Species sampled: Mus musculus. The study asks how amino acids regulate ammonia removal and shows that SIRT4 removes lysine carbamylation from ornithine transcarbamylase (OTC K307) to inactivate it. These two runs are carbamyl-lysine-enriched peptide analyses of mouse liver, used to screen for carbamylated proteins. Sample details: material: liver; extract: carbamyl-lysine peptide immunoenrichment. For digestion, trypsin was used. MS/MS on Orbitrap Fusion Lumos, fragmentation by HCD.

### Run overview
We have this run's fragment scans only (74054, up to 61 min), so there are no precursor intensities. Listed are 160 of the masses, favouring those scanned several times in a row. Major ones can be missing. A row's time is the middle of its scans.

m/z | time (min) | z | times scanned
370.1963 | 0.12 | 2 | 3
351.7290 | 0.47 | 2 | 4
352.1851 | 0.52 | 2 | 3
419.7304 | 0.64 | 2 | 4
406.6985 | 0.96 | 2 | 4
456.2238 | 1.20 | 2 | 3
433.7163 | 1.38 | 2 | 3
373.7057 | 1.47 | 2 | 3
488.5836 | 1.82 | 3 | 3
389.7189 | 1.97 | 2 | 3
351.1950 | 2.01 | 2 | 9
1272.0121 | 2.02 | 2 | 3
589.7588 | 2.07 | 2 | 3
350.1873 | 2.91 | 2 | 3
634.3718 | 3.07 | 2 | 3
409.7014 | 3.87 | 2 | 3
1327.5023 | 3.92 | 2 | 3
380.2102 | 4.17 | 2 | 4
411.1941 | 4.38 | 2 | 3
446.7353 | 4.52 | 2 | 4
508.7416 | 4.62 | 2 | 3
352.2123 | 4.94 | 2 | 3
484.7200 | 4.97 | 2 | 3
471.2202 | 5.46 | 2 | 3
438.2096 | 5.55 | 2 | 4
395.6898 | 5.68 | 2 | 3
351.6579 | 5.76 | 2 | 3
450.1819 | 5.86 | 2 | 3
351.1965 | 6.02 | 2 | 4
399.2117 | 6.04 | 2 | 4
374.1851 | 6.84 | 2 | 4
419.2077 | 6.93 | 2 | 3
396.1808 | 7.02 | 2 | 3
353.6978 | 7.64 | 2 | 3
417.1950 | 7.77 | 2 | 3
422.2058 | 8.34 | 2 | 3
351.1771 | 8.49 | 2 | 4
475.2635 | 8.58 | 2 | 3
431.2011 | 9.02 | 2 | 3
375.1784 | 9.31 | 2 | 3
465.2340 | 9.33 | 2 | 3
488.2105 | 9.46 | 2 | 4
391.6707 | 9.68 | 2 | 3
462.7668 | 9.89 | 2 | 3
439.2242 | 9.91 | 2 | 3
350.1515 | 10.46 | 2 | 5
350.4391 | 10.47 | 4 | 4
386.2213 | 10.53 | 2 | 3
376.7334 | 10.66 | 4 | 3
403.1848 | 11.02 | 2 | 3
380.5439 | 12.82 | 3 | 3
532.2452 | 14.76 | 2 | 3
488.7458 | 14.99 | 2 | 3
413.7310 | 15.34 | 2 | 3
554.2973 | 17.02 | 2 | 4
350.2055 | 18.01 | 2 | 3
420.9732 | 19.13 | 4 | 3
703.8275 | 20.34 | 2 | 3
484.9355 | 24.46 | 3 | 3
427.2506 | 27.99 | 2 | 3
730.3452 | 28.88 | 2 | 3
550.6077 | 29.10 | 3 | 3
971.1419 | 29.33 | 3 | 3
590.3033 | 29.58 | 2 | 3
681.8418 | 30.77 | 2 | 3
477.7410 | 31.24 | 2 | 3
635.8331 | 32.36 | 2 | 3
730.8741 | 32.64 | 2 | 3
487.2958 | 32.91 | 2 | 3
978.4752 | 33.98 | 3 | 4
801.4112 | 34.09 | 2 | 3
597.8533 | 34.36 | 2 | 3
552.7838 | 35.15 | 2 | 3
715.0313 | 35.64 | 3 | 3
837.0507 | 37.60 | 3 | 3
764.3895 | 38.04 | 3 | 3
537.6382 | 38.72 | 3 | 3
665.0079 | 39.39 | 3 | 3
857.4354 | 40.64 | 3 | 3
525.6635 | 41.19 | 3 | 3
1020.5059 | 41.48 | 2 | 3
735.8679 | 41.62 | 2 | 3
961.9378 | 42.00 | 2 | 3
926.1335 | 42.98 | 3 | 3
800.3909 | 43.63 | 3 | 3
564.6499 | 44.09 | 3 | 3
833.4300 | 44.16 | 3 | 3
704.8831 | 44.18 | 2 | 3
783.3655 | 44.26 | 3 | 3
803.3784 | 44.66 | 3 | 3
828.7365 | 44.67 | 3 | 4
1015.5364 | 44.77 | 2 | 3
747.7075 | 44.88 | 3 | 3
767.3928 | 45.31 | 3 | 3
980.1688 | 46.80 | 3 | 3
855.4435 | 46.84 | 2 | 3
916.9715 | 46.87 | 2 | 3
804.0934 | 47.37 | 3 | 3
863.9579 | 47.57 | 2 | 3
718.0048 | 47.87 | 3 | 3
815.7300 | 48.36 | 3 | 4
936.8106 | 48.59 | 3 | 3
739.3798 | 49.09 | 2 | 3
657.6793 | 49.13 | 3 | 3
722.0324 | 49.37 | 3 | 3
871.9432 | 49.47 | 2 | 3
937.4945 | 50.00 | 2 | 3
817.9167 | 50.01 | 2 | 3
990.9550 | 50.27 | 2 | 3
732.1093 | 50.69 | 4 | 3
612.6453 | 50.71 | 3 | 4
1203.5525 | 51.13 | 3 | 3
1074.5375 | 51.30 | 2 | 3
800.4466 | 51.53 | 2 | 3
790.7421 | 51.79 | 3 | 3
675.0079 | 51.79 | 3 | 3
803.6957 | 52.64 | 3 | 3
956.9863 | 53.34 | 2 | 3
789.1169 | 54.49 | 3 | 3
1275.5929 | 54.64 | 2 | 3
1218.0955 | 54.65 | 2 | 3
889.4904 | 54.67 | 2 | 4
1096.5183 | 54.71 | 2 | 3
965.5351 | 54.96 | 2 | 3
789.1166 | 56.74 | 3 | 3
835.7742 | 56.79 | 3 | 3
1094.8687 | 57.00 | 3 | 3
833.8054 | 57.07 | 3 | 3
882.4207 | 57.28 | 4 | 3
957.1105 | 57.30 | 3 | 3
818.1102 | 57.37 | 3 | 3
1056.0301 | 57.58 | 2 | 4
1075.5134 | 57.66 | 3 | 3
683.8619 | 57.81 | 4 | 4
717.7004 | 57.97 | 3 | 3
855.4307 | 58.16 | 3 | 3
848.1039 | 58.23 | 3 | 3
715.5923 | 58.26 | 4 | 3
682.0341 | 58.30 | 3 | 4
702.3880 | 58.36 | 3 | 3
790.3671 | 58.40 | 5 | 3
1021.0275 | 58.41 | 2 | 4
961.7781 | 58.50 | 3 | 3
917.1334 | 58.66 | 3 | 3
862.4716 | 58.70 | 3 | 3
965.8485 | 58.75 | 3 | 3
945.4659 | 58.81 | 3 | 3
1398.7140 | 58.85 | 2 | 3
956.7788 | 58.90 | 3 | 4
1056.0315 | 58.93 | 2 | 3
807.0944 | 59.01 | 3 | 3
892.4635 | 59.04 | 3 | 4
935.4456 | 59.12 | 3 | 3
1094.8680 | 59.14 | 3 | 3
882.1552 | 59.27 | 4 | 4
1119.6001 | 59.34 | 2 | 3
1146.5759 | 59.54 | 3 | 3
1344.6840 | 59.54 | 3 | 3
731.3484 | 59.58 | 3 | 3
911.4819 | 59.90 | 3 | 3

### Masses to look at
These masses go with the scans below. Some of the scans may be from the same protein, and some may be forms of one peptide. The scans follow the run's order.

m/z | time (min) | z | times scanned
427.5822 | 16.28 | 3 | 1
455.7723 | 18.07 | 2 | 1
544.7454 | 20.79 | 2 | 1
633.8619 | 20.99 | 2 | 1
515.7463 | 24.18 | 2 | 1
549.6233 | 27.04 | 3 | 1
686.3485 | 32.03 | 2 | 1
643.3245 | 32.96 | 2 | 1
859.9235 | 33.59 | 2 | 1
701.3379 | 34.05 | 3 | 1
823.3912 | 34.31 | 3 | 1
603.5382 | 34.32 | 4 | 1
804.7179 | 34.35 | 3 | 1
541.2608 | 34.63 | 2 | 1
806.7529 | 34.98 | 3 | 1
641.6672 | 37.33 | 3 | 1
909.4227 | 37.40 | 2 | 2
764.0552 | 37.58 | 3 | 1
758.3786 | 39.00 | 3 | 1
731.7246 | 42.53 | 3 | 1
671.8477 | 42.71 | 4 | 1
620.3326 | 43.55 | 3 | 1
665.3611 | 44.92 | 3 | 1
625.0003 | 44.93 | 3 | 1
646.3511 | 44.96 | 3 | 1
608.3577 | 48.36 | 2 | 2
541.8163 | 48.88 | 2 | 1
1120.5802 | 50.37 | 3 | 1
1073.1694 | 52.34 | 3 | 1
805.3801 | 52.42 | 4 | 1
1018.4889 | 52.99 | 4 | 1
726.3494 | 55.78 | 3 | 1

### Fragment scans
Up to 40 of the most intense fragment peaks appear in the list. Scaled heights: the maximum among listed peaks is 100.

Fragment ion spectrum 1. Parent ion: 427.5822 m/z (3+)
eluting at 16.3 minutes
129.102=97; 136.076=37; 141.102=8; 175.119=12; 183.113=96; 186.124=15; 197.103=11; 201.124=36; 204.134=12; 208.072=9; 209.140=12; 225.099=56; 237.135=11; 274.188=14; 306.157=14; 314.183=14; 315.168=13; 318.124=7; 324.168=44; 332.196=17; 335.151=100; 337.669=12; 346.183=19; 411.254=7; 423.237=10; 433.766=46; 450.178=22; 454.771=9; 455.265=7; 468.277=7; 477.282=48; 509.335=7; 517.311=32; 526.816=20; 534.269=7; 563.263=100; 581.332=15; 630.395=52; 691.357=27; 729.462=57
What each peak is: 204.134 (y2); 332.196 (y3); 517.311 (y4); 630.395 (y5); 729.462 (y6); 433.766 (y7^2); 477.282 (y8^2); 526.816 (y9^2); 129.102 (y1-H2O); 186.124 (y2-H2O); 314.183 (y3-H2O); 315.168 (y3-NH3); 468.277 (y8-H2O^2); 534.269 (b5-H2O); 201.124 (a2); 306.157 (int VSH-H2O); 324.168 (int VSH); 423.237 (int VVSH)
Candidates, best first: {"EVVSHVIK(cam)QGK": "90%"}

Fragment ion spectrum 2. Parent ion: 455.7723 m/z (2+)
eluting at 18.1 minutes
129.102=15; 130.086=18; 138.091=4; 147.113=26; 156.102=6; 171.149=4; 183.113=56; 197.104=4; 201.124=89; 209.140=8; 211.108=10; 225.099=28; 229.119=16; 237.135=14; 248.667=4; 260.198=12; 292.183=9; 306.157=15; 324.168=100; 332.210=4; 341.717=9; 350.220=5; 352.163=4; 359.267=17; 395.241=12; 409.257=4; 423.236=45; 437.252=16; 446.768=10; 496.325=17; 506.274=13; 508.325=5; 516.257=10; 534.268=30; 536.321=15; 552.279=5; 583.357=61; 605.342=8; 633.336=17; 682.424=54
Relative to scan 1, the neutral mass is about 370.19 Da lighter. Shifted by that mass, divided by the ion's charge: that scan's y4 to 147.113 (y1 here), y5 to 260.198 (y2 here), y6 to 359.267 (y3 here), y7^2 to 248.667 (y4^2 here), y8^2 to 292.183 (y5^2 here).
What each peak is: 147.113 (y1); 260.198 (y2); 359.267 (y3); 496.325 (y4); 248.667 (y4^2); 583.357 (y5); 292.183 (y5^2); 682.424 (y6); 341.717 (y6^2); 229.119 (b2); 552.279 (b5); 129.102 (y1-H2O); 130.086 (y1-NH3); 211.108 (b2-H2O); 534.268 (b5-H2O); 633.336 (b6-H2O); 201.124 (a2); 446.768 (parent-H2O^2); 197.104 (int SH-CO); 209.140 (int HV-CO); 225.099 (int SH); 237.135 (int HV); 306.157 (int VSH-H2O); 324.168 (int VSH); 350.220 (int HVI); 423.236 (int VVSH); 437.252 (int SHVI)
Candidates, best first: {"EVVSHVIK": "99%"}

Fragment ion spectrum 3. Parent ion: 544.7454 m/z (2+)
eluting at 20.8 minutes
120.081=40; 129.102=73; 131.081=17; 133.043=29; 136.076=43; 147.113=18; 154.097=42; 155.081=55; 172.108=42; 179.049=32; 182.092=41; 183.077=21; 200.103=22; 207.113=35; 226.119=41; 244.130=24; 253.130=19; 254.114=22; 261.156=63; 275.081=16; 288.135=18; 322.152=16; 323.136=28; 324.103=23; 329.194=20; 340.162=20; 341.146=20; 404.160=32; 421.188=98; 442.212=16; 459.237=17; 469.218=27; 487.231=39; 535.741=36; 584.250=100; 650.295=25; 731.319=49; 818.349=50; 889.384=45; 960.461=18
What each peak is: 147.113 (y1); 261.156 (y2); 421.188 (y3); 584.250 (y4); 731.319 (y5); 818.349 (y6); 889.384 (y7); 200.103 (b2); 129.102 (y1-H2O); 244.130 (y2-NH3); 404.160 (y3-NH3); 182.092 (b2-H2O); 183.077 (b2-NH3); 253.130 (b3-H2O); 254.114 (b3-NH3); 340.162 (b4-H2O); 341.146 (b4-NH3); 487.231 (b5-H2O); 650.295 (b6-H2O); 172.108 (a2); 535.741 (parent-H2O^2); 275.081 (int C(cam)N); 324.103 (int YC(cam)); 120.081 (immonium F); 133.043 (immonium C(cam)); 136.076 (immonium Y)
Candidates, best first: {"QAASFYC(cam)NK": "99%"}

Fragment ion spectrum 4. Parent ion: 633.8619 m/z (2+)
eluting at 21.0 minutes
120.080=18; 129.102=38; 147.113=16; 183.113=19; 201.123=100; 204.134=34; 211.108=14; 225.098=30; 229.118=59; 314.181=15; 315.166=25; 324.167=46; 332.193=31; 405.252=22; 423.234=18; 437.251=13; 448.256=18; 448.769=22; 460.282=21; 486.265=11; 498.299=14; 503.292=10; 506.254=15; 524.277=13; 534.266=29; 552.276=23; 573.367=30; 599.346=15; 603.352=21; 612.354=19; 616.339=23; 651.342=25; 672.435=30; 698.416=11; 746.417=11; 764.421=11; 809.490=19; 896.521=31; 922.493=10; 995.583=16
What each peak is: none made
Candidates, best first: no peptide assigned

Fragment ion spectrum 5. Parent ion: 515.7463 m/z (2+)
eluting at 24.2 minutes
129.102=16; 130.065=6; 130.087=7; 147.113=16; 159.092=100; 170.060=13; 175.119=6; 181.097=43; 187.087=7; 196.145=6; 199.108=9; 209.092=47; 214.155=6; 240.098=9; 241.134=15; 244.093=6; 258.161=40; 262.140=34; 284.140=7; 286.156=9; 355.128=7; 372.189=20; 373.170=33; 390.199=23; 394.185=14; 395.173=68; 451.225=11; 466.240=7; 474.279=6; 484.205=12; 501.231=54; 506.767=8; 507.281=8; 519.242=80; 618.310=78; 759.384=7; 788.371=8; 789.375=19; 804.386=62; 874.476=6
What each peak is: 147.113 (y1); 262.140 (y2); 390.199 (y3); 519.242 (y4); 618.310 (y5); 804.386 (y6); 451.225 (y7^2); 129.102 (y1-H2O); 130.087 (y1-NH3); 372.189 (y3-H2O); 373.170 (y3-NH3); 501.231 (y4-H2O); 394.185 (y6-NH3^2); 209.092 (b2-H2O); 395.173 (b3-H2O); 199.108 (a2); 244.093 (int QD); 258.161 (int WV-CO); 284.140 (int PW); 286.156 (int WV); 159.092 (immonium W)
Candidates, best first: {"EPWVEQDK": "99%"}

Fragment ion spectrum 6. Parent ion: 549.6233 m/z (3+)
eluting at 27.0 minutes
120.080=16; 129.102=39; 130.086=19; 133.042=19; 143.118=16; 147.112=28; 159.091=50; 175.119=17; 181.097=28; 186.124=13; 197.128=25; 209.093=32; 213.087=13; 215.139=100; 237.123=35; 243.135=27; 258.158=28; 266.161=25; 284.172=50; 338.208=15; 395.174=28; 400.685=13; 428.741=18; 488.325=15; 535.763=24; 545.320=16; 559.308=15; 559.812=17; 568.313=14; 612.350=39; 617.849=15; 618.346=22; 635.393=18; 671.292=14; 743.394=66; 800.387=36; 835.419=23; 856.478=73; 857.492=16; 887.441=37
What each peak is: 147.112 (y1); 488.325 (y4); 635.393 (y5); 568.313 (y9^2); 617.849 (y10^2); 129.102 (y1-H2O); 130.086 (y1-NH3); 559.308 (y9-H2O^2); 209.093 (b2-H2O); 395.174 (b3-H2O); 120.080 (immonium F); 159.091 (immonium W); 559.812 (y9-H2O^2 13C); 618.346 (y10^2 13C)
Candidates, best first: {"EPWVEQDKFGK(cam)VK": "40%"}

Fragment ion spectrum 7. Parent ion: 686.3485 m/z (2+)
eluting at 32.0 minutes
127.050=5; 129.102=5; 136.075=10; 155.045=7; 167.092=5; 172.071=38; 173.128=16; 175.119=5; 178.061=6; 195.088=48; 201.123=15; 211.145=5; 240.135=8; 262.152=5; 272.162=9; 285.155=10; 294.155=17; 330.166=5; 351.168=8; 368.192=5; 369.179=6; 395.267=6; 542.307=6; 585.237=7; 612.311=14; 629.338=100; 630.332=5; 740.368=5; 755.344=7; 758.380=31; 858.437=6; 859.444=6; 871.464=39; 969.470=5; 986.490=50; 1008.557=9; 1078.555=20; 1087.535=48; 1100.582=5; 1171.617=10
What each peak is: 262.152 (y2); 629.338 (y6); 758.380 (y7); 871.464 (y8); 986.490 (y9); 1087.535 (y10); 172.071 (b2); 285.155 (b3); 612.311 (y6-NH3); 740.368 (y7-H2O); 969.470 (y9-NH3); 155.045 (b2-NH3); 368.192 (b4-H2O); 369.179 (b4-NH3); 330.166 (int LTD)
Candidates, best first: {"GNLTDLEPNGVRS": "99%"}

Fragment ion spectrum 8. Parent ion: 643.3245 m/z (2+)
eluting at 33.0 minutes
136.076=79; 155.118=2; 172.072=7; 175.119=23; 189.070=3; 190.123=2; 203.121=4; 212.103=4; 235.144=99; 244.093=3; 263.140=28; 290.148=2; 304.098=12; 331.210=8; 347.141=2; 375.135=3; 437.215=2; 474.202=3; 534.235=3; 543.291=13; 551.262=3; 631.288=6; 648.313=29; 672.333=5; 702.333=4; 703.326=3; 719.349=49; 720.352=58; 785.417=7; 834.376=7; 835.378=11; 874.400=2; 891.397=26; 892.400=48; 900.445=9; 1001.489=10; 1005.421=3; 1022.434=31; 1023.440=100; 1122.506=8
Against scan 7, this peptide measures about 86.05 Da lighter. The peaks in common include that scan's b2. Moved by the same mass: scan 7's y6 to 543.291 (y5 here), y7 to 672.333 (y6 here), y8 to 785.417 (y7 here), y9 to 900.445 (y8 here), y10 to 1001.489 (y9 here).
What each peak is: 175.119 (y1); 331.210 (y3); 543.291 (y5); 672.333 (y6); 785.417 (y7); 900.445 (y8); 1001.489 (y9); 172.072 (b2)
Candidates, best first: {"GNLTDLEPN(deam)GVR": "90%"}

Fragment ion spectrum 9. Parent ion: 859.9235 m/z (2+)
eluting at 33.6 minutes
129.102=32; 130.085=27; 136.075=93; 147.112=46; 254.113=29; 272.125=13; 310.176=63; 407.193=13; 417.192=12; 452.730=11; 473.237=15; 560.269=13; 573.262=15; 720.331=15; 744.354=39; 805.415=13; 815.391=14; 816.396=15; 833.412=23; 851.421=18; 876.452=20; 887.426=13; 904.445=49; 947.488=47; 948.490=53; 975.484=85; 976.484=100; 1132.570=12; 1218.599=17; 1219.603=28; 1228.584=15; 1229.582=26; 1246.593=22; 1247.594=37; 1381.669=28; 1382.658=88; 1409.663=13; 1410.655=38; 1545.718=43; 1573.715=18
What each peak is: 147.112 (y1); 310.176 (y2); 473.237 (y3); 560.269 (y4); 744.354 (y6); 815.391 (y7); 573.262 (b5); 720.331 (b6); 833.412 (b7); 904.445 (b8); 452.730 (b8^2); 975.484 (b9); 1246.593 (b12); 1409.663 (b13); 129.102 (y1-H2O); 130.085 (y1-NH3); 887.426 (b8-NH3); 1228.584 (b12-H2O); 1229.582 (b12-NH3); 805.415 (a7); 876.452 (a8); 947.488 (a9); 1218.599 (a12); 1381.669 (a13); 254.113 (int PSS-H2O); 272.125 (int PSS); 136.075 (immonium Y); 948.490 (a9 13C); 976.484 (b9 13C)
Candidates, best first: {"ERGTEFLAAPSSYYK": "98%"}

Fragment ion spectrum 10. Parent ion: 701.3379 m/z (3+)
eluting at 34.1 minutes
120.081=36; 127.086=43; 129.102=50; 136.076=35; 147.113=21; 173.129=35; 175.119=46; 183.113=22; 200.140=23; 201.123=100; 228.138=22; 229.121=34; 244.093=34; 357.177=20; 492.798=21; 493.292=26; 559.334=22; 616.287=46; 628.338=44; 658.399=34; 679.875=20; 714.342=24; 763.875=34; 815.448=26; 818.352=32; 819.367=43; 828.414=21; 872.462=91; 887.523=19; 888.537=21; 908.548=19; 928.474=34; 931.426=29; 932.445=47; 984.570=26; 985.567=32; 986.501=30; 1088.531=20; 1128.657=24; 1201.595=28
What each peak is: 175.119 (y1); 559.334 (y4); 658.399 (y5); 908.548 (y7); 714.342 (y11^2); 763.875 (y12^2); 229.121 (b2); 201.123 (a2); 120.081 (immonium F)
Candidates, best first: {"DIAFEVEDC(cam)DHIVQK(cam)AR": "40%"}

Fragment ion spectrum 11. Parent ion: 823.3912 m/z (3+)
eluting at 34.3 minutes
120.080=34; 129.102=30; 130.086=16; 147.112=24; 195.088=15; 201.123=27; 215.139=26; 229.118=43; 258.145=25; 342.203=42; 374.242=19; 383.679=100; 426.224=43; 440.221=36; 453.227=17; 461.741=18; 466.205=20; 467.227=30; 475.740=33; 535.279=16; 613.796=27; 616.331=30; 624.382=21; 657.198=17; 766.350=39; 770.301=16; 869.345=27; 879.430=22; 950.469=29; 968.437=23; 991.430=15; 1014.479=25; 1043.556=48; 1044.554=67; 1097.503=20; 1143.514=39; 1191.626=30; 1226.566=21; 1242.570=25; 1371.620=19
What each peak is: 147.112 (y1); 374.242 (y3); 624.382 (y5); 1014.479 (y8); 1143.514 (y9); 1242.570 (y10); 1371.620 (y11); 195.088 (b2); 466.205 (b5); 766.350 (b7); 383.679 (b7^2); 879.430 (b8); 440.221 (b8^2); 950.469 (b9); 475.740 (b9^2); 1226.566 (b11); 613.796 (b11^2); 991.430 (b17^2); 1097.503 (b19^2); 129.102 (y1-H2O); 130.086 (y1-NH3); 258.145 (y2-NH3); 467.227 (b9-NH3^2); 201.123 (int DI-CO); 229.118 (int DI); 120.080 (immonium F)
Candidates, best first: {"HGDGVK(cam)DIAFEVEDC(cam)DHIVQK": "75%"}

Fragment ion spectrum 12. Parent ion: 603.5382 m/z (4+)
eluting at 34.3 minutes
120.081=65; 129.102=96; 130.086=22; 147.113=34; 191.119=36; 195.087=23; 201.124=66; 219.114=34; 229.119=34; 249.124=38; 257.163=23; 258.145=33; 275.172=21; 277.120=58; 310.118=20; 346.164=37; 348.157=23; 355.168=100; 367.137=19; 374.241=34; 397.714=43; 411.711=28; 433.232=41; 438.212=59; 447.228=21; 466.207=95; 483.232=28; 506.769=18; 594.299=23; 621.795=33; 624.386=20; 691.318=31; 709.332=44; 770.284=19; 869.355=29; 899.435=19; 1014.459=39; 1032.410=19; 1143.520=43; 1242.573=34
What each peak is: 147.113 (y1); 275.172 (y2); 374.241 (y3); 624.386 (y5); 899.435 (y7); 1014.459 (y8); 1143.520 (y9); 1242.573 (y10); 621.795 (y10^2); 195.087 (b2); 310.118 (b3); 367.137 (b4); 466.207 (b5); 594.299 (b6); 709.332 (b7); 355.168 (b7^2); 411.711 (b8^2); 447.228 (b9^2); 129.102 (y1-H2O); 130.086 (y1-NH3); 257.163 (y2-H2O); 258.145 (y2-NH3); 691.318 (b7-H2O); 346.164 (b7-H2O^2); 438.212 (a5); 191.119 (int AF-CO); 201.124 (int DI-CO); 219.114 (int AF); 229.119 (int DI); 249.124 (int FE-CO); 277.120 (int FE); 348.157 (int AFE); 120.081 (immonium F)
Candidates, best first: {"HGDGVKDIAFEVEDC(cam)DHIVQK": "99%"}

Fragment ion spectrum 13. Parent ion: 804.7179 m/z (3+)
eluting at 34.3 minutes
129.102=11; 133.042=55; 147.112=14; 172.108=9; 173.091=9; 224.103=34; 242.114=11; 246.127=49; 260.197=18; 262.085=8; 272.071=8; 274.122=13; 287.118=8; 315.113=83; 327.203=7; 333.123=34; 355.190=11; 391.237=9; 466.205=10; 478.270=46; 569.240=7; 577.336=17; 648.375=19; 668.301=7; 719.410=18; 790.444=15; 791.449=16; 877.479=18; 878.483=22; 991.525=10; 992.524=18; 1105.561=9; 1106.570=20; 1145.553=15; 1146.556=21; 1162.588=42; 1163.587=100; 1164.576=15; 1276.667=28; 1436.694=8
What each peak is: 147.112 (y1); 466.205 (b5); 129.102 (y1-H2O); 133.042 (immonium C(cam))
Candidates, best first: {"HGDGVKDIAFEVEDC(cam)DHIVQK at M+1": "55%"}

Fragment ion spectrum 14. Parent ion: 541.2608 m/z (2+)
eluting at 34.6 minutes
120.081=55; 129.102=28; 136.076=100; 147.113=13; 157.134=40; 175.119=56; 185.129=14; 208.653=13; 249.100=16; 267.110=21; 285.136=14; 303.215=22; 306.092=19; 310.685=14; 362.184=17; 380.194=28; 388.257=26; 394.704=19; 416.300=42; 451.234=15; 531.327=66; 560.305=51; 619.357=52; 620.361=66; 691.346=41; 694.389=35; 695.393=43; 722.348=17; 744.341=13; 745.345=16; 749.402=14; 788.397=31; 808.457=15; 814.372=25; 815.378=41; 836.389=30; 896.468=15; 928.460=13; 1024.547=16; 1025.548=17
What each peak is: 175.119 (y1); 619.357 (y5); 744.341 (b7); 120.081 (immonium F); 136.076 (immonium Y)
Candidates, best first: {"M(ox)GFE(-h2o)PLAYR": "35%"}

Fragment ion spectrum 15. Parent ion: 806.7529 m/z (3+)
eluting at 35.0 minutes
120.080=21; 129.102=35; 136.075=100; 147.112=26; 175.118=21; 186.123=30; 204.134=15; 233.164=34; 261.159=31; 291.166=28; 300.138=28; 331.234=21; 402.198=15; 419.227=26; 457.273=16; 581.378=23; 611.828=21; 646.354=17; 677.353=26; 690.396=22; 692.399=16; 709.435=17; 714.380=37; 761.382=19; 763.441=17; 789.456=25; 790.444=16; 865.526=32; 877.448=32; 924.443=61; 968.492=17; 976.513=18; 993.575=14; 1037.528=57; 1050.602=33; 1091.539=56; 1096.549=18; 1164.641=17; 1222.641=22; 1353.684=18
What each peak is: 147.112 (y1); 331.234 (y3); 581.378 (y5); 709.435 (y6); 865.526 (y8); 993.575 (y10); 1050.602 (y11); 1164.641 (y12); 457.273 (b4); 714.380 (b6); 877.448 (b7); 976.513 (b8); 1091.539 (b9); 129.102 (y1-H2O); 692.399 (y6-NH3); 136.075 (immonium Y)
Candidates, best first: {"KSQIQEYVDYNGGAGVQHIALK": "99%"}

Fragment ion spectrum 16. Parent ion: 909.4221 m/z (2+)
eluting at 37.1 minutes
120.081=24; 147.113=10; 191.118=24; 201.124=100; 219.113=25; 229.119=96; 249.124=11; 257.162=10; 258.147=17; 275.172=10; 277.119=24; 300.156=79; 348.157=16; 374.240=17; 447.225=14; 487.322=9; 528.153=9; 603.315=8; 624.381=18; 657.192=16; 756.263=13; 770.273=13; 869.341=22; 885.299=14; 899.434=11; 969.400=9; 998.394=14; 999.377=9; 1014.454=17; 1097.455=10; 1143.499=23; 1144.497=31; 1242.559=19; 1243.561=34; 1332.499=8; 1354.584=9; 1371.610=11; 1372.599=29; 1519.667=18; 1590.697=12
Relative to scan 12, this peptide measures about 593.29 Da lighter. Recurring here: that scan's y1, y2, y3, y5, y7, y8, y9 and y10.
What each peak is: 147.113 (y1); 275.172 (y2); 374.240 (y3); 487.322 (y4); 624.381 (y5); 899.434 (y7); 1014.454 (y8); 1143.499 (y9); 1242.559 (y10); 1371.610 (y11); 229.119 (b2); 300.156 (b3); 447.225 (b4); 257.162 (y2-H2O); 258.147 (y2-NH3); 1354.584 (y11-NH3); 201.124 (a2); 191.118 (int AF-CO); 219.113 (int AF); 249.124 (int FE-CO); 277.119 (int FE); 348.157 (int AFE); 528.153 (int DC(cam)DH); 120.081 (immonium F); 1144.497 (y9 13C)
Candidates, best first: {"DIAFEVEDC(cam)DHIVQK": "99%"}

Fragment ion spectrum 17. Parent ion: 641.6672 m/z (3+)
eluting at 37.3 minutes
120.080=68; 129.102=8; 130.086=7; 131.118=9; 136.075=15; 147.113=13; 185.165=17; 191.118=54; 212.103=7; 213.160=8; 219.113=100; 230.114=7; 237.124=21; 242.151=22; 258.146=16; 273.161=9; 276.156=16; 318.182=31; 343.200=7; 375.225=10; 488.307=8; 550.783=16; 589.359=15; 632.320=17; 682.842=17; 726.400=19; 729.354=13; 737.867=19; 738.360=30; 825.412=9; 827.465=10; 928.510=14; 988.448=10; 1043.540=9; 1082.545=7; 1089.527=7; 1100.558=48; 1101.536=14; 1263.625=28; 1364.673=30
What each peak is: 147.113 (y1); 276.156 (y2); 375.225 (y3); 488.307 (y4); 589.359 (y5); 827.465 (y7); 928.510 (y8); 1043.540 (y9); 1100.558 (y10); 550.783 (y10^2); 1263.625 (y11); 632.320 (y11^2); 1364.673 (y12); 682.842 (y12^2); 219.113 (b2); 318.182 (b3); 129.102 (y1-H2O); 130.086 (y1-NH3); 258.146 (y2-H2O); 1082.545 (y10-H2O); 737.867 (y13-H2O^2); 738.360 (y13-NH3^2); 191.118 (a2); 185.165 (int VL-CO); 212.103 (int QT-H2O); 213.160 (int VL); 230.114 (int QT); 242.151 (int LQ); 343.200 (int LQT); 120.080 (immonium F); 136.075 (immonium Y)
Candidates, best first: {"FAVLQTYGDTTHTLVEK": "99%"}

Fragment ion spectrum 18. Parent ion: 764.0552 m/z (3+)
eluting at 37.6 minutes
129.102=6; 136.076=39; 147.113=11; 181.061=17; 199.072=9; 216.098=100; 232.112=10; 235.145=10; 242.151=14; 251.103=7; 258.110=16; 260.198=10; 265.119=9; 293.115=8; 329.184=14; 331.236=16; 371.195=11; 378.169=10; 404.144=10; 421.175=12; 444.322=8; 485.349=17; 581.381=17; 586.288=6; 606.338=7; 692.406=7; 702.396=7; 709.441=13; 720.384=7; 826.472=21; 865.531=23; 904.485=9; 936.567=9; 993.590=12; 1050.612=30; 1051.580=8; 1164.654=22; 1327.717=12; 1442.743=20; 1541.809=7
Against scan 15, the neutral mass is about 128.09 Da lighter. The peaks in common include scan 15's y1, y3, y5, y6, y8, y10, y11 and y12. Moved by the same mass: that scan's b4 to 329.184 (b3 here), b6 to 586.288 (b5 here).
What each peak is: 147.113 (y1); 260.198 (y2); 331.236 (y3); 444.322 (y4); 581.381 (y5); 709.441 (y6); 865.531 (y8); 936.567 (y9); 993.590 (y10); 1050.612 (y11); 1164.654 (y12); 1327.717 (y13); 1442.743 (y14); 1541.809 (y15); 216.098 (b2); 329.184 (b3); 586.288 (b5); 129.102 (y1-H2O); 692.406 (y6-NH3); 199.072 (b2-NH3); 242.151 (int QI); 258.110 (int QE); 265.119 (int EY-CO); 293.115 (int EY); 371.195 (int IQE); 378.169 (int YVD); 421.175 (int QEY); 136.076 (immonium Y)
Candidates, best first: {"SQIQEYVDYNGGAGVQHIALK": "99%"}

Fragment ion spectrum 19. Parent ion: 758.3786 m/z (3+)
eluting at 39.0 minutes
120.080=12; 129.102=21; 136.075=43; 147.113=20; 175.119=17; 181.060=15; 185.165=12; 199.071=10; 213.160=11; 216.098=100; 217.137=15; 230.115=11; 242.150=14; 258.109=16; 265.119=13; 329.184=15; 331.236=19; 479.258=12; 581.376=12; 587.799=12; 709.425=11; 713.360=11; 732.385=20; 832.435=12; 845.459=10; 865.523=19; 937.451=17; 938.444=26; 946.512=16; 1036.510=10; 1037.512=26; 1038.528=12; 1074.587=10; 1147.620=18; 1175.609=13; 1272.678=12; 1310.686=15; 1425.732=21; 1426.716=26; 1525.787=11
Against scan 18, the neutral mass is about 17.03 Da lighter. The peaks in common include scan 18's b2, b3, y1, y3, y5, y6 and y8. Shifted by that mass: that scan's y12 to 1147.620, y13 to 1310.686, y14 to 1425.732.
What each peak is: 147.113 (y1); 331.236 (y3); 581.376 (y5); 709.425 (y6); 865.523 (y8); 1147.620 (y12); 1310.686 (y13); 1425.732 (y14); 713.360 (y14^2); 216.098 (b2); 329.184 (b3); 129.102 (y1-H2O); 199.071 (b2-NH3); 230.115 (int QE-CO); 242.150 (int QI); 258.109 (int QE); 136.075 (immonium Y)
Candidates, best first: {"SQIQEYVDYN(-nh3)GGAGVQHIALK": "70%"}

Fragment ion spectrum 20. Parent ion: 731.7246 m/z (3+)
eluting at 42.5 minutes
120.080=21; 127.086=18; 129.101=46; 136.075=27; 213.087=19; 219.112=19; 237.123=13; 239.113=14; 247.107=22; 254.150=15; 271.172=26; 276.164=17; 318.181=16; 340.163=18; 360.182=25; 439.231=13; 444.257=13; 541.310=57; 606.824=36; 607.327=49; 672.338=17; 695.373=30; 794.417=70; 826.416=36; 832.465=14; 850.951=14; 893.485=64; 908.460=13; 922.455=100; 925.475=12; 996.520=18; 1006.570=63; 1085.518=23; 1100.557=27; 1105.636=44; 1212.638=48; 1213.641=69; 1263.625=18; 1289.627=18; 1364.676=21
What each peak is: 1100.557 (y10); 1263.625 (y11); 1364.676 (y12); 271.172 (b2); 129.101 (y1-H2O); 794.417 (y14-H2O^2); 254.150 (b2-NH3); 127.086 (b2-H2O^2); 318.181 (int FAV); 340.163 (int TTH); 120.080 (immonium F); 136.075 (immonium Y)
Candidates, best first: {"VK(carb)FAVLQTYGDTTHTLVEK": "40%"}

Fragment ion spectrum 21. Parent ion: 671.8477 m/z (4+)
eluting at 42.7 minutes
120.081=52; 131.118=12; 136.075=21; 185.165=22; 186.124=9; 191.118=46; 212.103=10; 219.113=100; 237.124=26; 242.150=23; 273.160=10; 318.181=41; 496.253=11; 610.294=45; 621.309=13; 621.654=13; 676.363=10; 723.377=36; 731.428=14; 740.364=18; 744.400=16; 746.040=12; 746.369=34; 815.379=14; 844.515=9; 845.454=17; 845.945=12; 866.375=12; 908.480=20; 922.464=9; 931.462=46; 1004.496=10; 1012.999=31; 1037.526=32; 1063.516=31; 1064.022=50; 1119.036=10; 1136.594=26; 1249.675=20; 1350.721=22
Against scan 17, this peptide measures about 761.38 Da heavier. The peaks in common include scan 17's b2 and b3. Shifted by that mass: scan 17's y1 to 908.480 (y7 here), y2 to 1037.526 (y8 here), y3 to 1136.594 (y9 here), y4 to 1249.675 (y10 here), y5 to 1350.721 (y11 here).
What each peak is: 496.253 (y4); 610.294 (y5); 723.377 (y6); 908.480 (y7); 1037.526 (y8); 1136.594 (y9); 1249.675 (y10); 1350.721 (y11); 744.400 (y12^2); 845.454 (y14^2); 931.462 (y16^2); 621.309 (y16^3); 1012.999 (y17^2); 1063.516 (y18^2); 219.113 (b2); 318.181 (b3); 922.464 (y16-H2O^2); 1004.496 (y17-NH3^2); 1119.036 (y19-NH3^2); 191.118 (a2); 242.150 (int LQ); 120.081 (immonium F); 136.075 (immonium Y); 1064.022 (y18^2 13C)
Candidates, best first: {"FAVLQTYGDTTHTLVEK(cam)INYTGR": "90%"}

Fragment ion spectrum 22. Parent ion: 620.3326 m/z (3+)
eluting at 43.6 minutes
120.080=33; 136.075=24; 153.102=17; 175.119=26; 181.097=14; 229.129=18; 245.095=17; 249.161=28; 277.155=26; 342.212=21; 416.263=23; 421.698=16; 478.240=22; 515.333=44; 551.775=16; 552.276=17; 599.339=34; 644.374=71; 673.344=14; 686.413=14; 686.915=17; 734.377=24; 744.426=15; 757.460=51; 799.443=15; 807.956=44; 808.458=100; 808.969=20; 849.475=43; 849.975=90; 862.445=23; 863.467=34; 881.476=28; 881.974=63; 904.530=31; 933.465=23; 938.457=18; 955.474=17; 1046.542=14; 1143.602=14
What each peak is: 175.119 (y1); 416.263 (y3); 515.333 (y4); 644.374 (y5); 757.460 (y6); 904.530 (y7); 686.413 (y11^2); 807.956 (y13^2); 881.476 (y14^2); 245.095 (b2); 421.698 (b7^2); 955.474 (b8); 478.240 (b8^2); 551.775 (b9^2); 799.443 (y13-NH3^2); 849.475 (y14-CH4SO^2); 181.097 (b2-CH4SO); 120.080 (immonium F); 552.276 (b9^2 13C); 686.915 (y11^2 13C)
Candidates, best first: {"PM(ox)QDRPTLFLEVIQR": "90%", "P(ox)MQDRPTLFLEVIQR": "5%"}
Positional isomers that this scan does not fully resolve.

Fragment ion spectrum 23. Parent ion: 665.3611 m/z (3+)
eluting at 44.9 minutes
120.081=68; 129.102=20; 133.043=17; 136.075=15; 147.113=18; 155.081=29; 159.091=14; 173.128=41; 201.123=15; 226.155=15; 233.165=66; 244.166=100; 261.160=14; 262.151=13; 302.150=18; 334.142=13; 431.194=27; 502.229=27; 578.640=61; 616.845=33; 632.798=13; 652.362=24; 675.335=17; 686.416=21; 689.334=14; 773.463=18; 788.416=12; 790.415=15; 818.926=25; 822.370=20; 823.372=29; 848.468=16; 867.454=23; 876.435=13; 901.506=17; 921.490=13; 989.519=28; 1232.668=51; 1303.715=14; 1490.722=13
What each peak is: 147.113 (y1); 244.166 (y2); 686.416 (y6); 1232.668 (y10); 616.845 (y10^2); 1303.715 (y11); 652.362 (y11^2); 790.415 (y13^2); 818.926 (y14^2); 867.454 (y15^2); 578.640 (y15^3); 261.160 (b2); 129.102 (y1-H2O); 226.155 (y2-H2O); 233.165 (a2); 155.081 (int PG); 302.150 (int PGF); 502.229 (int PGFEA); 120.081 (immonium F); 136.075 (immonium Y)
Candidates, best first: {"FLPGFEAPTYK(cam)DTLLPK": "70%"}

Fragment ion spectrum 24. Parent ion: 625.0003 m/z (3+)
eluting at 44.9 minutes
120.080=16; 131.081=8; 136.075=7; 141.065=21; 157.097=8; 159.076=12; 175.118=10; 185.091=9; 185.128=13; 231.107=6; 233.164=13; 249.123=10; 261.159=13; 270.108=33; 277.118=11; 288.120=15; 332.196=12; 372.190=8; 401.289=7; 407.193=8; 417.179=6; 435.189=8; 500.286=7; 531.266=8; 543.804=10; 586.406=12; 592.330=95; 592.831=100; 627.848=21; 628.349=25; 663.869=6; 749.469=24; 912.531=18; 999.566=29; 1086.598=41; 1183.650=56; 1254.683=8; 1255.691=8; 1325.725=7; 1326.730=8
What each peak is: 175.118 (y1); 401.289 (y3); 586.406 (y4); 749.469 (y5); 912.531 (y6); 999.566 (y7); 500.286 (y7^2); 1086.598 (y8); 543.804 (y8^2); 1183.650 (y9); 592.330 (y9^2); 1254.683 (y10); 627.848 (y10^2); 1325.725 (y11); 159.076 (b2); 288.120 (b3); 435.189 (b4); 141.065 (b2-H2O); 270.108 (b3-H2O); 417.179 (b4-H2O); 131.081 (a2); 407.193 (a4); 157.097 (int PS-CO); 185.091 (int PS); 185.128 (int LA); 233.164 (int FL-CO); 249.123 (int EF-CO); 261.159 (int FL); 277.118 (int EF); 332.196 (int FLA); 120.080 (immonium F); 136.075 (immonium Y); 592.831 (y9^2 13C); 628.349 (y10^2 13C); 1255.691 (y10 13C); 1326.730 (y11 13C)
Candidates, best first: {"GTEFLAAPSSYYK(cam)LLR": "90%"}

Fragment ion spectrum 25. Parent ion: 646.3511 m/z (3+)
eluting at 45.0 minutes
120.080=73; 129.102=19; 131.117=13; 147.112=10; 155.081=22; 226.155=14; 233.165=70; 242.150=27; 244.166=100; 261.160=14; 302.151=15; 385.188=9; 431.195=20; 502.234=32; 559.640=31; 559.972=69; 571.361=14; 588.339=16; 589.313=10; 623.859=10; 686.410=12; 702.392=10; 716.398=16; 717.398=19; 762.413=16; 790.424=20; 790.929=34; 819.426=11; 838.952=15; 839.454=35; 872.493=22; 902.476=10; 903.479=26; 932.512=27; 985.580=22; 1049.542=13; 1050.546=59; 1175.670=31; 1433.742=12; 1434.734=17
What each peak is: 147.112 (y1); 244.166 (y2); 686.410 (y6); 1175.670 (y10); 588.339 (y10^2); 623.859 (y11^2); 790.424 (y14^2); 838.952 (y15^2); 559.640 (y15^3); 261.160 (b2); 129.102 (y1-H2O); 226.155 (y2-H2O); 233.165 (a2); 302.151 (int PGF); 431.195 (int PGFE); 502.234 (int PGFEA); 120.080 (immonium F); 790.929 (y14^2 13C)
Candidates, best first: {"FLPGFEAPTYKDTLLPK": "90%"}

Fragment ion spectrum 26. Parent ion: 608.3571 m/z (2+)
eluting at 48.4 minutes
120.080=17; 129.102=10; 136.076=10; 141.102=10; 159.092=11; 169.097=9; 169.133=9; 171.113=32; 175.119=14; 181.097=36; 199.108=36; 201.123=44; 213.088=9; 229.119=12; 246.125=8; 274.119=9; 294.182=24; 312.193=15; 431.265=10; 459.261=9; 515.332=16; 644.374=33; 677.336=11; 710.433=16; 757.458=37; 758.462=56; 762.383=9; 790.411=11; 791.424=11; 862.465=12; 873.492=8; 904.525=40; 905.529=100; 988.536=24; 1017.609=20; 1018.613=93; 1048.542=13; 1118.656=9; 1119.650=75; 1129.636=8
Compared with scan 22, this peptide measures about 643.28 Da lighter. Shared peaks include scan 22's y1, y4, y5, y6 and y7. Moved by the same mass: that scan's b8 to 312.193 (b3 here).
What each peak is: 175.119 (y1); 515.332 (y4); 644.374 (y5); 757.458 (y6); 904.525 (y7); 1017.609 (y8); 1118.656 (y9); 199.108 (b2); 312.193 (b3); 459.261 (b4); 181.097 (b2-H2O); 294.182 (b3-H2O); 171.113 (a2); 431.265 (a4); 120.080 (immonium F)
Candidates, best first: {"PTLFLEVIQR": "99%"}

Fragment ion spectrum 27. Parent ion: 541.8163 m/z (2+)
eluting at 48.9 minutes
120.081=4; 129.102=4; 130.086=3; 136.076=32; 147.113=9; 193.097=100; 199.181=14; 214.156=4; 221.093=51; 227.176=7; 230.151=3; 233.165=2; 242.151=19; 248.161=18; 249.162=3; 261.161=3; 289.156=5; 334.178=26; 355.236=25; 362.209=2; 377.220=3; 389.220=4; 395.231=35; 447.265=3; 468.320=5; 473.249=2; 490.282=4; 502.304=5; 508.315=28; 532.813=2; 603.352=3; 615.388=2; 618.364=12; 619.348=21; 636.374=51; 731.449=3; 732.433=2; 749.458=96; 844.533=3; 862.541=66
What each peak is: 147.113 (y1); 248.161 (y2); 395.231 (y3); 508.315 (y4); 636.374 (y5); 749.458 (y6); 862.541 (y7); 221.093 (b2); 334.178 (b3); 447.265 (b4); 129.102 (y1-H2O); 130.086 (y1-NH3); 230.151 (y2-H2O); 377.220 (y3-H2O); 618.364 (y5-H2O); 619.348 (y5-NH3); 731.449 (y6-H2O); 732.433 (y6-NH3); 844.533 (y7-H2O); 193.097 (a2); 532.813 (parent-H2O^2); 199.181 (int LL-CO); 214.156 (int LQ-CO); 227.176 (int LL); 233.165 (int IF-CO); 242.151 (int LQ); 261.161 (int IF); 355.236 (int LLQ); 362.209 (int IFT); 389.220 (int QIF); 468.320 (int LLQI); 502.304 (int LQIF); 120.081 (immonium F); 136.076 (immonium Y)
Candidates, best first: {"GYLLQIFTK": "99%"}

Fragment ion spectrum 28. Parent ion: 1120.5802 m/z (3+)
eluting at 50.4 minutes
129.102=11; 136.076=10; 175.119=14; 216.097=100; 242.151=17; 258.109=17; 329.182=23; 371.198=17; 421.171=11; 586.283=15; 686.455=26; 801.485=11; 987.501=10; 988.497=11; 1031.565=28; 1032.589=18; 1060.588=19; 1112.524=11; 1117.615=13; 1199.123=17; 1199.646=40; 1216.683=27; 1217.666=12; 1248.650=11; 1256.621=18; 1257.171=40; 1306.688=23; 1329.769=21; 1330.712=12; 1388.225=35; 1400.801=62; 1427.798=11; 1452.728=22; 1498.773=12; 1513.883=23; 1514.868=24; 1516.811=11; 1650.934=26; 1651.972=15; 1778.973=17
What each peak is: 175.119 (y1); 686.455 (y6); 801.485 (y7); 1031.565 (y9); 1216.683 (y10); 1329.769 (y11); 1400.801 (y12); 1513.883 (y13); 1650.934 (y14); 1060.588 (y20^2); 1117.615 (y21^2); 216.097 (b2); 329.182 (b3); 586.283 (b5); 1199.646 (y10-NH3); 242.151 (int QI); 258.109 (int QE); 421.171 (int QEY); 136.076 (immonium Y)
Candidates, best first: {"SQIQEYVDYNGGAGVQHIALK(cam)TEDIITAIR": "40%"}

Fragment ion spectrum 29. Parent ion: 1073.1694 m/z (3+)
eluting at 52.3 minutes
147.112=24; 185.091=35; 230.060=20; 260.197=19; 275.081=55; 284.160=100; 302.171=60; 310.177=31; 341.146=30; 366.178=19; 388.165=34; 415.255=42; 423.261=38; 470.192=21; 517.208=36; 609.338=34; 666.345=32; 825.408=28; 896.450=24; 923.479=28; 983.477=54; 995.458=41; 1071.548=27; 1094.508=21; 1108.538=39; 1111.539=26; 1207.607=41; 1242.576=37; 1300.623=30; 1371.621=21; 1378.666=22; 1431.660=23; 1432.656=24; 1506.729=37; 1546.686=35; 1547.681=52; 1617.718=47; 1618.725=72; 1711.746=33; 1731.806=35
What each peak is: 147.112 (y1); 260.197 (y2); 423.261 (y3); 609.338 (y4); 825.408 (y6); 896.450 (y7); 983.477 (y8); 1111.539 (y9); 1242.576 (y10); 1371.621 (y11); 1711.746 (y14); 275.081 (b2); 388.165 (b3); 517.208 (b4); 995.458 (b8); 1108.538 (b9); 1207.607 (b10); 1378.666 (b12); 1506.729 (b13); 1094.508 (y9-NH3); 341.146 (int QPD); 366.178 (int IDH)
Candidates, best first: {"C(cam)NLEIIDHIVGNQPDQEMQSASEWYLK": "99%"}
Further peaks fit a co-eluting peptide: TTVLLADMNDFGTVNEIYK (2+, m/z 1072.53): 302.171 (b3); 310.177 (y2); 415.255 (b4); 666.345 (y5); 923.479 (y8)

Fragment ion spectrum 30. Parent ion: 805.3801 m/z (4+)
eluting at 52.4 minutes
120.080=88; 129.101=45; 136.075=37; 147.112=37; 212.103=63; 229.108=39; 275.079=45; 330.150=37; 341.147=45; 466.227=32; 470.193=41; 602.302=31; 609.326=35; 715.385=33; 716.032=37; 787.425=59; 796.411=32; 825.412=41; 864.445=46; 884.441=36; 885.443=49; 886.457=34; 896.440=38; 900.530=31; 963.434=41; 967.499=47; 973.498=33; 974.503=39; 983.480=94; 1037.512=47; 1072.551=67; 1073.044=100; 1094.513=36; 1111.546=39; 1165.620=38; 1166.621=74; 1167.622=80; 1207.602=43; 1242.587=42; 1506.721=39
What each peak is: 147.112 (y1); 609.326 (y4); 825.412 (y6); 896.440 (y7); 983.480 (y8); 1111.546 (y9); 1242.587 (y10); 275.079 (b2); 1207.602 (b10); 1506.721 (b13); 129.101 (y1-H2O); 1094.513 (y9-NH3); 136.075 (immonium Y)
Candidates, best first: {"C(cam)NLEIIDHIVGNQPDQEMQSASEWYLK at M+1": "90%"}

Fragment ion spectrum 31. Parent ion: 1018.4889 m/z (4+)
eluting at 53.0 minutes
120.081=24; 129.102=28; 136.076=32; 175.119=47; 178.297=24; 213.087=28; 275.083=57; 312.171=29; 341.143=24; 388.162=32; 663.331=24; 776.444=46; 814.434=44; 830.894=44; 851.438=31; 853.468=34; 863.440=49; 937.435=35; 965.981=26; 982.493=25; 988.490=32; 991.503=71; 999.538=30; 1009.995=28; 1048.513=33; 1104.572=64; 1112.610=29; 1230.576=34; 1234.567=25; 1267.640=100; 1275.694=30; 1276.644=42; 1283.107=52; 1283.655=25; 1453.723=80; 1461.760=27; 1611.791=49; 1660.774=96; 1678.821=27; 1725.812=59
What each peak is: 175.119 (y1); 814.434 (y6); 1678.821 (y12); 1048.513 (y16^2); 1234.567 (y19^2); 1283.107 (y20^2); 275.083 (b2); 388.162 (b3); 120.081 (immonium F); 136.076 (immonium Y)
Candidates, best first: {"C(cam)NLEIIDHIVGNQPDQEMQSASEWYLK(cm)NLQFHR": "35%"}

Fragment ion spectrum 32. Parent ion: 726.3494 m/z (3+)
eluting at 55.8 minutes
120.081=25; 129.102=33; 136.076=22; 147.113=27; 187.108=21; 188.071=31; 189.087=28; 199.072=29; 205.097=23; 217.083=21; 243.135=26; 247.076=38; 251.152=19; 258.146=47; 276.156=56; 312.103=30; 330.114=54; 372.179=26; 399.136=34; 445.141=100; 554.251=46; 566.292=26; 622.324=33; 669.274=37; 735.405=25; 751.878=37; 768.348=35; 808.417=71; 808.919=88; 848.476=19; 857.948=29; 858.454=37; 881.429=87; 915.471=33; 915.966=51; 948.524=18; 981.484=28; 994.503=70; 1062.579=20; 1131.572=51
What each peak is: 147.113 (y1); 276.156 (y2); 554.251 (y4); 669.274 (y5); 768.348 (y6); 881.429 (y7); 994.503 (y8); 1131.572 (y9); 566.292 (y9^2); 751.878 (y12^2); 808.417 (y13^2); 857.948 (y14^2); 915.471 (y15^2); 217.083 (b2); 129.102 (y1-H2O); 258.146 (y2-H2O); 199.072 (b2-H2O); 330.114 (b3-H2O); 445.141 (b4-H2O); 189.087 (a2); 243.135 (int LE); 247.076 (int MD); 251.152 (int LH); 372.179 (int LEE); 136.076 (immonium Y); 808.919 (y13^2 13C); 858.454 (y14^2 13C); 915.966 (y15^2 13C)
Candidates, best first: {"ESMDVLEELHILVDYDEK": "99%"}

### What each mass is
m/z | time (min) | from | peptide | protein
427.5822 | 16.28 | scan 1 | EVVSHVIK(cam)QGK | Hpd
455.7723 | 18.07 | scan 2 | EVVSHVIK | Hpd
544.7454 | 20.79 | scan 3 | QAASFYC(cam)NK | Hpd
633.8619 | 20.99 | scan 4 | unknown | -
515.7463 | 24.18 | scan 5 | EPWVEQDK | Hpd
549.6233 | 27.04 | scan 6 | EPWVEQDKFGK(cam)VK (only a guess) | Hpd, if the peptide is right
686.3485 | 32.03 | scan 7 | GNLTDLEPNGVRS | Hpd
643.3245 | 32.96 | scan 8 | GNLTDLEPN(deam)GVR | Hpd
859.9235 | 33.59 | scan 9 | ERGTEFLAAPSSYYK | Hpd
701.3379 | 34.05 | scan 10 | DIAFEVEDC(cam)DHIVQK(cam)AR (only a guess) | Hpd, if the peptide is right
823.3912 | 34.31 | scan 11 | HGDGVK(cam)DIAFEVEDC(cam)DHIVQK (uncertain) | Hpd, if the peptide is right
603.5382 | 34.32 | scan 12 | HGDGVKDIAFEVEDC(cam)DHIVQK | Hpd
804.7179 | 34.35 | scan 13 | HGDGVKDIAFEVEDC(cam)DHIVQK at M+1 (uncertain) | Hpd, if the peptide is right
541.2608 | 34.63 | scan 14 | M(ox)GFE(-h2o)PLAYR (only a guess) | Hpd, if the peptide is right
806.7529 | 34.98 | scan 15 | KSQIQEYVDYNGGAGVQHIALK | Hpd
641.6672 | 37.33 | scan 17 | FAVLQTYGDTTHTLVEK | Hpd
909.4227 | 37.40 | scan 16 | DIAFEVEDC(cam)DHIVQK | Hpd
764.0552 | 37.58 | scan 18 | SQIQEYVDYNGGAGVQHIALK | Hpd
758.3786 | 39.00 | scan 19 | SQIQEYVDYN(-nh3)GGAGVQHIALK (uncertain) | Hpd, if the peptide is right
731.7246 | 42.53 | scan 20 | VK(carb)FAVLQTYGDTTHTLVEK (only a guess) | Hpd, if the peptide is right
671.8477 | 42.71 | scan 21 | FAVLQTYGDTTHTLVEK(cam)INYTGR | Hpd
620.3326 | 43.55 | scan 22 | PM(ox)QDRPTLFLEVIQR (site uncertain) | Hpd
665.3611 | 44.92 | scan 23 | FLPGFEAPTYK(cam)DTLLPK (uncertain) | Hpd, if the peptide is right
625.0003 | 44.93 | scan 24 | GTEFLAAPSSYYK(cam)LLR | Hpd
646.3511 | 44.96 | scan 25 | FLPGFEAPTYKDTLLPK | Hpd
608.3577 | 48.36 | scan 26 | PTLFLEVIQR | Hpd
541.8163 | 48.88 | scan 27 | GYLLQIFTK | Hpd
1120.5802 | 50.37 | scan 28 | SQIQEYVDYNGGAGVQHIALK(cam)TEDIITAIR (only a guess) | Hpd, if the peptide is right
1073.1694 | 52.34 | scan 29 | C(cam)NLEIIDHIVGNQPDQEMQSASEWYLK | Hpd
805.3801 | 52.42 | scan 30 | C(cam)NLEIIDHIVGNQPDQEMQSASEWYLK at M+1 | Hpd
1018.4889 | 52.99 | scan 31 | C(cam)NLEIIDHIVGNQPDQEMQSASEWYLK(cm)NLQFHR (only a guess) | Hpd, if the peptide is right
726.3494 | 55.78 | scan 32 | ESMDVLEELHILVDYDEK | Hpd

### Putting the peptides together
- Scans 1, 2, 3, 5, 7, 8, 9, 12, 15, 16, 17, 18, 21, 22, 24, 25, 26, 27, 29, 30 and 32: 20 peptides of 4-hydroxyphenylpyruvate dioxygenase (Hpd, P49429). These scans cover residues 31-39, 56-66, 89-109, 120-127, 133-172, 176-202, 249-270, 283-300, 312-353 and 379-391 of its 393 residues. Scans 6, 10, 11, 13, 14, 19, 20, 23, 28 and 31 may belong here too.